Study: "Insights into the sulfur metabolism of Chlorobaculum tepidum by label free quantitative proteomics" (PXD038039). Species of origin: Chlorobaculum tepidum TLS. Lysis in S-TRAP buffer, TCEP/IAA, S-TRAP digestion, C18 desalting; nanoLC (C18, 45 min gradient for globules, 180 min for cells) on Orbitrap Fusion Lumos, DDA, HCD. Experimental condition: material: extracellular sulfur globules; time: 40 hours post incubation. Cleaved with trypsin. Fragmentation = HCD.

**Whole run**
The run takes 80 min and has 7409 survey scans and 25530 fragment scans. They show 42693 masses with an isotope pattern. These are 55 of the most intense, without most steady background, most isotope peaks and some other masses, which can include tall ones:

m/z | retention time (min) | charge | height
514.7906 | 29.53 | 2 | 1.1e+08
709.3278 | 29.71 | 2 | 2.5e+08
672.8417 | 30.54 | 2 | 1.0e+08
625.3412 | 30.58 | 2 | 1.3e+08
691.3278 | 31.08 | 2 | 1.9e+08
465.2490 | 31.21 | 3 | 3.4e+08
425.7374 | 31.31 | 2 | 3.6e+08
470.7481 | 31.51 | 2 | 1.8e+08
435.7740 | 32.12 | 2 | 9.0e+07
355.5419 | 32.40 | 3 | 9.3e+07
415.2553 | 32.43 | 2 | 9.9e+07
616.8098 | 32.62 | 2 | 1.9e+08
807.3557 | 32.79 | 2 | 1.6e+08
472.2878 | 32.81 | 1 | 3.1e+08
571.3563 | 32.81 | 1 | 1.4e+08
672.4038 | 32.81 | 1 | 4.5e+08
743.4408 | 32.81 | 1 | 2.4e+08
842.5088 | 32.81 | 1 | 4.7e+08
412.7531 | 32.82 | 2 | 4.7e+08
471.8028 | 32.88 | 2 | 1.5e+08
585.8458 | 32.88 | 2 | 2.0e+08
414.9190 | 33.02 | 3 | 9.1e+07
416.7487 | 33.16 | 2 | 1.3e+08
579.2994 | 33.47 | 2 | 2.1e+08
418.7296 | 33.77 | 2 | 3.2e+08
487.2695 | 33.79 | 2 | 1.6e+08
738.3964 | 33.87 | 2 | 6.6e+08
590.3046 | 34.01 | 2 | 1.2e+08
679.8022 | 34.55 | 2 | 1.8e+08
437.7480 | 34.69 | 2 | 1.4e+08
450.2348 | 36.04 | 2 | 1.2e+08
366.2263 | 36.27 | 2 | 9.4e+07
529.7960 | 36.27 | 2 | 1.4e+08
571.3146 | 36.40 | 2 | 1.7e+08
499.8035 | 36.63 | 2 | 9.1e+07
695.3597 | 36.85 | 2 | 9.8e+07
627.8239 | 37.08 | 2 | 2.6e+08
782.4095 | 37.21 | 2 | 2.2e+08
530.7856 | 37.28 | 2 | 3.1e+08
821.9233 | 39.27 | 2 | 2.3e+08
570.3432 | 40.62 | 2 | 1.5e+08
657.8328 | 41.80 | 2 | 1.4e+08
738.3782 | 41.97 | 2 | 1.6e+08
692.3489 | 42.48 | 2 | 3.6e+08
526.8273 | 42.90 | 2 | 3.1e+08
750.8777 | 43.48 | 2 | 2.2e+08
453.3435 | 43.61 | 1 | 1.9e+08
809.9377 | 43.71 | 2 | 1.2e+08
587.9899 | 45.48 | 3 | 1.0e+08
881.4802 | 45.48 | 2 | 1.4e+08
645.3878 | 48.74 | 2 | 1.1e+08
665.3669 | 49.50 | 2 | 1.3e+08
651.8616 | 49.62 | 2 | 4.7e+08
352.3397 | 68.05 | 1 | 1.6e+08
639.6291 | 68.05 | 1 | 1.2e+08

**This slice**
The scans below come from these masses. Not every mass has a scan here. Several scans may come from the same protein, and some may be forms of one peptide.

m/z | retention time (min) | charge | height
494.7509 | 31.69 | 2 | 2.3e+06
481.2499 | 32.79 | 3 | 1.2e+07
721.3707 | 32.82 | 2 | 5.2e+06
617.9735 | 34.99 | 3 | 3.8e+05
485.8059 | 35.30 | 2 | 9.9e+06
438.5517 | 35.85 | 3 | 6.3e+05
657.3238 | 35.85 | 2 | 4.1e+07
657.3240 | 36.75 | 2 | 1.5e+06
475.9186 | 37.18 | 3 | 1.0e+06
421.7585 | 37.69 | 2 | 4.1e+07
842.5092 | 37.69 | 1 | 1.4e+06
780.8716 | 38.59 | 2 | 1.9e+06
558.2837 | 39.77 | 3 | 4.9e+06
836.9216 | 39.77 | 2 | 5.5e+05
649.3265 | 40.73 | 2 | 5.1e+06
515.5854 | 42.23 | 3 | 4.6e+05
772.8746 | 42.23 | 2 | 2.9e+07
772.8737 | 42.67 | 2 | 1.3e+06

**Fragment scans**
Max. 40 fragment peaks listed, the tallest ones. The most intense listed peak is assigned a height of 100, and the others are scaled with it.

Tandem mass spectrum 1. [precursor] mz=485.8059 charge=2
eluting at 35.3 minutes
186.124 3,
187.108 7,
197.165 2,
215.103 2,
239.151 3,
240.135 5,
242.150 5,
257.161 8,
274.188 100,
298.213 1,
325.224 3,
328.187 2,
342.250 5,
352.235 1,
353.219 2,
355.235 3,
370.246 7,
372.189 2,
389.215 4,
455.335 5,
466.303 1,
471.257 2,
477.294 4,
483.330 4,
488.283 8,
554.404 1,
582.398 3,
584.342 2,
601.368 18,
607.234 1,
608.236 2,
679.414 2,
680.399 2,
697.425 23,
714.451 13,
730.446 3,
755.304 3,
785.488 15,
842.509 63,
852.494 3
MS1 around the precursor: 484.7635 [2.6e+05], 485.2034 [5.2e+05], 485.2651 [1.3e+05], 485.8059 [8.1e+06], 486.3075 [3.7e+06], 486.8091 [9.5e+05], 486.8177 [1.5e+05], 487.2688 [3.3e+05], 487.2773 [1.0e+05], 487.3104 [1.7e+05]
Likeliest peptide: KGALLVDVR
Probability correct: 99%
Protein: Rhodanese domain-containing protein (CT0514, Q8KF18)
Fragment matches:
b2 186.124
internal VD-CO 187.108
internal VD 215.103
b3-H2O 239.151
b3-NH3 240.135
internal GAL 242.150
b3 257.161
y2 274.188
internal ALL 298.213
internal LVD 328.187
a4 342.250
b4-H2O 352.235
b4-NH3 353.219
internal GALL 355.235
b4 370.246
y3-NH3 372.189
y3 389.215
a5 455.335
b5-NH3 466.303
y4-NH3 471.257
parent-NH3++ 477.294
b5 483.330
y4 488.283
a6 554.404
b6 582.398
y5-NH3 584.342
y5 601.368
b7-H2O 679.414
b7-NH3 680.399
b7 697.425
y6 714.451
y7 785.488
y8 842.509

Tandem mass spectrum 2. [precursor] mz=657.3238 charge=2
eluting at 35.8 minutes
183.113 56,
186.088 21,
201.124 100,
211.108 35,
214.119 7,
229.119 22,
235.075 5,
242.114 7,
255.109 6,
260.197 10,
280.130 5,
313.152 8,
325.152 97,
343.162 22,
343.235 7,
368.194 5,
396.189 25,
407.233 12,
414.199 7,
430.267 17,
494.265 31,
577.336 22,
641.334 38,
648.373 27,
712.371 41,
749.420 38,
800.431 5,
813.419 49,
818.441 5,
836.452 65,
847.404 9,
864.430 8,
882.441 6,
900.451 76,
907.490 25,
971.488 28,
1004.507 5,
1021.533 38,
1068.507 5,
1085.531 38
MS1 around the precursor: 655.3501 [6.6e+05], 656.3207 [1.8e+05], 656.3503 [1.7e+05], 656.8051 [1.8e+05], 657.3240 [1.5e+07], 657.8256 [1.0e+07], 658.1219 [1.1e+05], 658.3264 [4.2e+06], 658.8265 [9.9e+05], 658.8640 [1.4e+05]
Likeliest peptide: EVNASTAFSM[Oxidation]IK
Probability correct: 99%
Protein: Rhodanese domain-containing protein (CT0514, Q8KF18)
Fragment matches:
internal NA 186.088
a2 201.124
b2-H2O 211.108
internal VN 214.119
b2 229.119
internal SM[Oxidation] 235.075
y2 260.197
b3-H2O 325.152
b3 343.162
y3-CH4SO 343.235
b4-H2O 396.189
y3 407.233
b4 414.199
y4-CH4SO 430.267
y4 494.265
y5-CH4SO 577.336
y5 641.334
y6-CH4SO 648.373
y6 712.371
y7-CH4SO 749.420
y7 813.419
y8-CH4SO 836.452
y8-H2O 882.441
y8 900.451
y9-CH4SO 907.490
y9 971.488
y10-CH4SO 1021.533
y10-NH3 1068.507
y10 1085.531

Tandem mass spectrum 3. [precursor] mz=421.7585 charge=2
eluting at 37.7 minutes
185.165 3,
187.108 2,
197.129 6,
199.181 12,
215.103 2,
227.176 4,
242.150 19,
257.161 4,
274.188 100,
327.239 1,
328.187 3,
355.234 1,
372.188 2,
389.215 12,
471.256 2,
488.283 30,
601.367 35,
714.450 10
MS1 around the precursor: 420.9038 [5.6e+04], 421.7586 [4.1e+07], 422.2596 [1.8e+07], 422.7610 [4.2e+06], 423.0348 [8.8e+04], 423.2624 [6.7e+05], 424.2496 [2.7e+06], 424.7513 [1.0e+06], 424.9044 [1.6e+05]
Compared with scan 1, the neutral mass is about 128.09 Da lighter. Recurring here: that scan's y2, y3, y4, y5 and y6. Shifted by that mass: that scan's b4 to 242.150 (b3 here), b5 to 355.234 (b4 here).
Likeliest peptide: GALLVDVR
Probability correct: 99%
Protein: Rhodanese domain-containing protein (CT0514, Q8KF18)
Fragment matches:
internal VD-CO 187.108
internal LL-CO 199.181
internal VD 215.103
internal LL 227.176
b3 242.150
y2-NH3 257.161
y2 274.188
a4 327.239
internal LVD 328.187
b4 355.234
y3-NH3 372.188
y3 389.215
y4-NH3 471.256
y4 488.283
y5 601.367
y6 714.450

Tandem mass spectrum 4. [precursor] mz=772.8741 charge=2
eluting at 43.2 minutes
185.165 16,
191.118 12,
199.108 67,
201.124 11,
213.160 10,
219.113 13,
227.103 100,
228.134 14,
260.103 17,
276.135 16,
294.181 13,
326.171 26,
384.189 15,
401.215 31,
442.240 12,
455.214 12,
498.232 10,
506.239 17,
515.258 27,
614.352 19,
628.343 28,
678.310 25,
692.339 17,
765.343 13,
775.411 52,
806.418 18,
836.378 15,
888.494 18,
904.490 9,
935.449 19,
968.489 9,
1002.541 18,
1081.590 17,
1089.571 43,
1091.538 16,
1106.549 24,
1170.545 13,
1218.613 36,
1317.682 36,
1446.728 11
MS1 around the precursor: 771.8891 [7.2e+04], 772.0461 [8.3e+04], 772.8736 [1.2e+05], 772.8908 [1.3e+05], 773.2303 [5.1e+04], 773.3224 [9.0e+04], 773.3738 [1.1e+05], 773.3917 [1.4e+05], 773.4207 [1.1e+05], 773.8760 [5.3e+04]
Likeliest peptide: AFGVSDYLSVPM[Oxidation]SR
Probability correct: 90%
Protein: Rhodanese domain-containing protein (CT0514, Q8KF18)
Fragment matches:
a2 191.118
b2 219.113
b3 276.135
y4-CH4SO 442.240
y4 506.239
y6-CH4SO 628.343
y6 692.339
y8-CH4SO 904.490
y8 968.489
y10-CH4SO 1106.549
y10 1170.545
Probable second peptide in the scan: VLAGLGVVASPDGDFK [z=2] - b2 213.160, y2 294.181, y6 678.310, y7 765.343, y8 836.378, y9 935.449, y11 1091.538

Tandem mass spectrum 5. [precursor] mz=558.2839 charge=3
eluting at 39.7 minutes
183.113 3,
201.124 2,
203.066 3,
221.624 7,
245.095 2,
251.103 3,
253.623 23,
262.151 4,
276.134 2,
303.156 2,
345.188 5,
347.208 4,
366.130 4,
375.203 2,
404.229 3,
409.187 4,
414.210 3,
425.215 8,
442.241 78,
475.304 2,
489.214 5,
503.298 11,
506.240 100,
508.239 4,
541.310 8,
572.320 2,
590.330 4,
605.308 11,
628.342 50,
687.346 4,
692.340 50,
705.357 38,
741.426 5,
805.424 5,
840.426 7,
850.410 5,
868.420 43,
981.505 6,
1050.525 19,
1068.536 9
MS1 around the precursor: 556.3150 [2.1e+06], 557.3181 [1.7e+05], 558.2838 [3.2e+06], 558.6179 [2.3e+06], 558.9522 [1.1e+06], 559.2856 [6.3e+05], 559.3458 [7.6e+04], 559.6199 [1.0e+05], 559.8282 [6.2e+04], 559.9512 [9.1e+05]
Against scan 4, this peptide measures about 128.10 Da heavier. Recurring here: that scan's y4 and y6. Moved by the same mass: that scan's b2 to 347.208 (b3 here), b3 to 404.229 (b4 here).
Likeliest peptide: KAFGVSDYLSVPM[Oxidation]SR
Probability correct: 99%
Protein: Rhodanese domain-containing protein (CT0514, Q8KF18)
Fragment matches:
b2-NH3 183.113
internal LS 201.124
internal SD 203.066
y4-CH4SO++ 221.624
internal PM[Oxidation] 245.095
y4++ 253.623
y2 262.151
internal AFG 276.134
y5++ 303.156
y3-CH4SO 345.188
b3 347.208
internal SDY 366.130
internal AFGV 375.203
b4 404.229
y3 409.187
y4-CH4SO 442.241
a5 475.304
y4-NH3 489.214
b5 503.298
y4 506.240
y5-CH4SO 541.310
b6-H2O 572.320
b6 590.330
y5 605.308
y6-CH4SO 628.342
b7-H2O 687.346
y6 692.340
b7 705.357
y7-CH4SO 741.426
y7 805.424
a8 840.426
b8-H2O 850.410
b8 868.420
b9 981.505
b10-H2O 1050.525
b10 1068.536

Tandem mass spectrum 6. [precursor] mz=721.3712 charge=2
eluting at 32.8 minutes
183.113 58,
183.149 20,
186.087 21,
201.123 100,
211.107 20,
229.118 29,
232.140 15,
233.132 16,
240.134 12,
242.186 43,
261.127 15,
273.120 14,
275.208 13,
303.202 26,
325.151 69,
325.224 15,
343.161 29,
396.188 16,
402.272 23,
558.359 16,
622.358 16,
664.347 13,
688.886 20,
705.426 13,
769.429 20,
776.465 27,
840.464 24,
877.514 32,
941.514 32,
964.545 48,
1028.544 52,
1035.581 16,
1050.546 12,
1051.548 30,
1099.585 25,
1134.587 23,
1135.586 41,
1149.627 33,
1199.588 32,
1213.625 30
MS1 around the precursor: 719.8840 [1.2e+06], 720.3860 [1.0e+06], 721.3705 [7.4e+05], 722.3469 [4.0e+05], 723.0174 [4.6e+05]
Compared with scan 2, this peptide measures about 128.09 Da heavier. The peaks in common include scan 2's b2 and b3. Moved by the same mass: scan 2's y4 to 622.358 (y5 here), y5 to 769.429 (y6 here), y6 to 840.464 (y7 here), y7 to 941.514 (y8 here), y8 to 1028.544 (y9 here).
Likeliest peptide: EVNASTAFSM[Oxidation]IKK
Probability correct: 99%
Protein: Rhodanese domain-containing protein (CT0514, Q8KF18)
Fragment matches:
internal NA 186.087
a2 201.123
b2-H2O 211.107
b2 229.118
internal M[Oxidation]I-CO 233.132
internal IK 242.186
internal M[Oxidation]I 261.127
internal NAS 273.120
y2 275.208
b3-H2O 325.151
b3 343.161
b4-H2O 396.188
y5-CH4SO 558.359
y5 622.358
y6-CH4SO 705.426
y6 769.429
y7-CH4SO 776.465
y7 840.464
y8-CH4SO 877.514
y8 941.514
y9-CH4SO 964.545
y9 1028.544
y10-CH4SO 1035.581
y10 1099.585
y11-CH4SO 1149.627
y11 1213.625

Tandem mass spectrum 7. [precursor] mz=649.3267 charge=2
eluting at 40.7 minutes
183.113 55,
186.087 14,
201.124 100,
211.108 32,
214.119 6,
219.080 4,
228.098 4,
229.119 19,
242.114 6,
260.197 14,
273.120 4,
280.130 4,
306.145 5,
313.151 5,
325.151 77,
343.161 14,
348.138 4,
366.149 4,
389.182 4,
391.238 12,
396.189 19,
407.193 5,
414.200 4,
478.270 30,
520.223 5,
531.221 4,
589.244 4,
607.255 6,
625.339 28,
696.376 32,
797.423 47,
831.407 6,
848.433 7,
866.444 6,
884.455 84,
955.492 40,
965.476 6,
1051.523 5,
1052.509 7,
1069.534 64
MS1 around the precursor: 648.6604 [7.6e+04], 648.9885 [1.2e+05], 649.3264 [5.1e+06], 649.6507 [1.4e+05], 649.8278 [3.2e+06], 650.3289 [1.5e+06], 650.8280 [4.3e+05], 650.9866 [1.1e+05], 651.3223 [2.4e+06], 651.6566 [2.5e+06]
Against scan 2, this peptide measures about 15.99 Da lighter. Shared peaks include scan 2's b2, b3, b4 and y2. Moved by the same mass: that scan's y3 to 391.238, y4 to 478.270, y5 to 625.339, y6 to 696.376, y7 to 797.423.
Likeliest peptide: EVNASTAFSMIK
Probability correct: 99%
Protein: Rhodanese domain-containing protein (CT0514, Q8KF18)
Fragment matches:
internal NA 186.087
a2 201.124
b2-H2O 211.108
internal VN 214.119
internal SM 219.080
b2 229.119
y2 260.197
internal NAS 273.120
internal AFS 306.145
b3-H2O 325.151
b3 343.161
internal FSM-H2O 348.138
internal FSM 366.149
y3 391.238
b4-H2O 396.189
internal STAF 407.193
b4 414.200
y4 478.270
y5 625.339
y6 696.376
y7 797.423
y8-H2O 866.444
y8 884.455
y9 955.492
y10-H2O 1051.523
y10-NH3 1052.509
y10 1069.534

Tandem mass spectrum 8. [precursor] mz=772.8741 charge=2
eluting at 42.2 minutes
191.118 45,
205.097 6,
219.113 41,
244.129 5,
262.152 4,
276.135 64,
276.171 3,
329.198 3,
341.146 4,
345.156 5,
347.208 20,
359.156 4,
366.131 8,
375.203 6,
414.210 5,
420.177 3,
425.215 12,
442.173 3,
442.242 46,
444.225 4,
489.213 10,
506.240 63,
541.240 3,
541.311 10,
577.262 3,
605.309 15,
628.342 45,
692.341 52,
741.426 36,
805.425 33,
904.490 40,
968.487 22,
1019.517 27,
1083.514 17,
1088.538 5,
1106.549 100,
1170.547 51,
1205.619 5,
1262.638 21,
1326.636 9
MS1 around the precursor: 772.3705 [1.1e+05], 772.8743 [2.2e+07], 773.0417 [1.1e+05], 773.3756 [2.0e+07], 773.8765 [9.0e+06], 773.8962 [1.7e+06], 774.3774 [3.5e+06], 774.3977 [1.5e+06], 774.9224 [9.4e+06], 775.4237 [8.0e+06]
Same precursor as scan 4. Recurring here: scan 4's b2, b3, y4, y6, y8 and y10.
Likeliest peptide: AFGVSDYLSVPM[Oxidation]SR
Probability correct: 99%
Protein: Rhodanese domain-containing protein (CT0514, Q8KF18)
Fragment matches:
a2 191.118
internal FG 205.097
b2 219.113
internal GVS 244.129
y2 262.152
b3 276.135
a4 347.208
internal GVSD 359.156
internal SDY 366.131
b4 375.203
y4-CH4SO 442.242
b5-H2O 444.225
y4-NH3 489.213
y4 506.240
y5-CH4SO 541.311
b6 577.262
y5 605.309
y6-CH4SO 628.342
y6 692.341
y7-CH4SO 741.426
y7 805.425
y8-CH4SO 904.490
y8 968.487
y9-CH4SO 1019.517
y9 1083.514
y10-CH4SO 1106.549
y10 1170.547
y11-CH4SO 1205.619
y12-CH4SO 1262.638
y12 1326.636

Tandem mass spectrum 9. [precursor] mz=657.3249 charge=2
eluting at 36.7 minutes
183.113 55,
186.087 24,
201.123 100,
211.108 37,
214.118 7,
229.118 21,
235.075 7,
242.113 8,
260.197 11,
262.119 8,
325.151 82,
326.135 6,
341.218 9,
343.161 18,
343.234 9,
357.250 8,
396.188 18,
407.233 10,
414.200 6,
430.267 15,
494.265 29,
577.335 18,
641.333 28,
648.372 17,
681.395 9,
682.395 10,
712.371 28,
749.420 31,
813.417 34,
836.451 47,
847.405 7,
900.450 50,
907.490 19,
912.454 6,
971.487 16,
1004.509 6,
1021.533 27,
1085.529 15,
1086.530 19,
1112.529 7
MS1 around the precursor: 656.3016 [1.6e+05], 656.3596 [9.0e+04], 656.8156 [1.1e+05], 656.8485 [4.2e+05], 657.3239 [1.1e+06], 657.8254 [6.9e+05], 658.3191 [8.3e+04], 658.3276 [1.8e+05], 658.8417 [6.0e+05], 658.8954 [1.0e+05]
Same precursor as scan 2. The peaks in common include scan 2's y3, y4, y5, y6, y7, y8, y9 and y10.
Likeliest peptide: EVNASTAFSM[Oxidation]IK
Probability correct: 99%
Protein: Rhodanese domain-containing protein (CT0514, Q8KF18)
Fragment matches:
internal NA 186.087
a2 201.123
b2-H2O 211.108
internal VN 214.118
b2 229.118
internal SM[Oxidation] 235.075
y2 260.197
b3-H2O 325.151
b3-NH3 326.135
b3 343.161
y3-CH4SO 343.234
b4-H2O 396.188
y3 407.233
b4 414.200
y4-CH4SO 430.267
y4 494.265
y5-CH4SO 577.335
y5 641.333
y6-CH4SO 648.372
y6 712.371
y7-CH4SO 749.420
y7 813.417
y8-CH4SO 836.451
y8 900.450
y9-CH4SO 907.490
y9 971.487
y10-CH4SO 1021.533
y10 1085.529
y10 M+1 1086.530

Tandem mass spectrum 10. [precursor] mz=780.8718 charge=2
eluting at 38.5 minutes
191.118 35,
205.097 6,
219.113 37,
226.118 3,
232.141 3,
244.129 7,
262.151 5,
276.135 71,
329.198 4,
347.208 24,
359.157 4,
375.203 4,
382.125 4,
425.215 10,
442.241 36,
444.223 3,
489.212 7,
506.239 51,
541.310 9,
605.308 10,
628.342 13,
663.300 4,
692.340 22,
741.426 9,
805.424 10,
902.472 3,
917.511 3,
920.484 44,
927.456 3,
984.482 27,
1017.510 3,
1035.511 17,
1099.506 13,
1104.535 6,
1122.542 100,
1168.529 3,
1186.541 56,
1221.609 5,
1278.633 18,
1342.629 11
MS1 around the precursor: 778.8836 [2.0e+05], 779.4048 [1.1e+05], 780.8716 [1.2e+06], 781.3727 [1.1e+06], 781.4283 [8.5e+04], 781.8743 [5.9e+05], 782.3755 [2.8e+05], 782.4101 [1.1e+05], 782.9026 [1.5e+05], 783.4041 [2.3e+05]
Likeliest peptide: AFGVSDYLSVPM[Dioxidation]SR
Probability correct: 35%
Runners-up: other (prob. 65%)
Protein: Rhodanese domain-containing protein (CT0514, Q8KF18), if the peptide is right
Fragment matches:
a2 191.118
b2 219.113
internal GVS-H2O 226.118
internal GVS 244.129
y2 262.151
b3 276.135
a4 347.208
internal GVSD 359.157
b4 375.203
b5-H2O 444.223
y12-NH3++ 663.300
y8 984.482
y9 1099.506
y10-H2O 1168.529
y10 1186.541
y12 1342.629

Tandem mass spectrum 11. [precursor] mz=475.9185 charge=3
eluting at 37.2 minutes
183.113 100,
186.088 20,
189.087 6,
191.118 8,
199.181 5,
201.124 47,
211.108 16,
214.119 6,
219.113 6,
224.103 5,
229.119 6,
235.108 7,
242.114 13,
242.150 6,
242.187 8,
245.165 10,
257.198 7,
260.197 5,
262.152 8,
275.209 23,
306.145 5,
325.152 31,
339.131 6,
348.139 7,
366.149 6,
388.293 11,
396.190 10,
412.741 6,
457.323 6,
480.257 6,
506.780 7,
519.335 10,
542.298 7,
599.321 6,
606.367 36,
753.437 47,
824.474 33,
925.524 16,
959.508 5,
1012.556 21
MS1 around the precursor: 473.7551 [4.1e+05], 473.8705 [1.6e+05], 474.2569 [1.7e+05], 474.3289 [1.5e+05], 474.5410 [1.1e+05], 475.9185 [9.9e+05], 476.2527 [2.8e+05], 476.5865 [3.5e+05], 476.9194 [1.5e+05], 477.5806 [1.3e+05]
Against scan 6, the neutral mass is about 15.99 Da lighter. Shared peaks include that scan's b2 and y2. Moved by the same mass: scan 6's y5 to 606.367, y6 to 753.437, y7 to 824.474, y8 to 925.524, y9 to 1012.556.
Likeliest peptide: EVNASTAFSMIKK
Probability correct: 99%
Protein: Rhodanese domain-containing protein (CT0514, Q8KF18)
Fragment matches:
internal NA 186.088
internal ST 189.087
internal AF-CO 191.118
a2 201.124
b2-H2O 211.108
internal VN 214.119
internal AF 219.113
b2 229.119
internal FS 235.108
internal IK 242.187
y2-H2O 257.198
y2 275.209
internal AFS 306.145
b3-H2O 325.152
internal FSM-H2O 348.139
internal FSM 366.149
y3 388.293
b4-H2O 396.190
y7++ 412.741
y9++ 506.780
y4 519.335
y10++ 542.298
y11++ 599.321
y5 606.367
y6 753.437
y7 824.474
y8 925.524
y9 1012.556

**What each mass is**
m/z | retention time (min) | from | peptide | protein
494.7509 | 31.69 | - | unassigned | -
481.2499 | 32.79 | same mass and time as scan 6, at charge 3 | EVNASTAFSM[Oxidation]IKK | Rhodanese domain-containing protein (Q8KF18)
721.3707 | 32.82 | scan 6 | EVNASTAFSM[Oxidation]IKK | Rhodanese domain-containing protein (Q8KF18)
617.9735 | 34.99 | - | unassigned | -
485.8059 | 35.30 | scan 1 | KGALLVDVR | Rhodanese domain-containing protein (Q8KF18)
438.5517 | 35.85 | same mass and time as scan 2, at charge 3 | EVNASTAFSM[Oxidation]IK | Rhodanese domain-containing protein (Q8KF18)
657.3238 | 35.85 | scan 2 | EVNASTAFSM[Oxidation]IK | Rhodanese domain-containing protein (Q8KF18)
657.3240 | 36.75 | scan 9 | EVNASTAFSM[Oxidation]IK | Rhodanese domain-containing protein (Q8KF18)
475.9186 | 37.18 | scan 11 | EVNASTAFSMIKK | Rhodanese domain-containing protein (Q8KF18)
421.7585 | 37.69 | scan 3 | GALLVDVR | Rhodanese domain-containing protein (Q8KF18)
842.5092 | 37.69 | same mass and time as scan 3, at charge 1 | GALLVDVR | Rhodanese domain-containing protein (Q8KF18)
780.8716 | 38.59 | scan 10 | AFGVSDYLSVPM[Dioxidation]SR (only a guess) | Rhodanese domain-containing protein (Q8KF18), if the peptide is right
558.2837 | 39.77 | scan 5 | KAFGVSDYLSVPM[Oxidation]SR | Rhodanese domain-containing protein (Q8KF18)
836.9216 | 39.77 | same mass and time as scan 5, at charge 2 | KAFGVSDYLSVPM[Oxidation]SR | Rhodanese domain-containing protein (Q8KF18)
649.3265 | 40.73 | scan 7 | EVNASTAFSMIK | Rhodanese domain-containing protein (Q8KF18)
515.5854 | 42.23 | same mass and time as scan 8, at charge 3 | AFGVSDYLSVPM[Oxidation]SR | Rhodanese domain-containing protein (Q8KF18)
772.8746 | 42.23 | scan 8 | AFGVSDYLSVPM[Oxidation]SR | Rhodanese domain-containing protein (Q8KF18)
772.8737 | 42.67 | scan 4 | AFGVSDYLSVPM[Oxidation]SR | Rhodanese domain-containing protein (Q8KF18)

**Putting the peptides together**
- Scans 1, 2, 3, 4, 5, 6, 7, 8, 9 and 11: 6 peptides of Rhodanese domain-containing protein (CT0514, Q8KF18). These scans cover residues 38-58 and 66-80 of its 156 residues. Scan 10 may belong here too.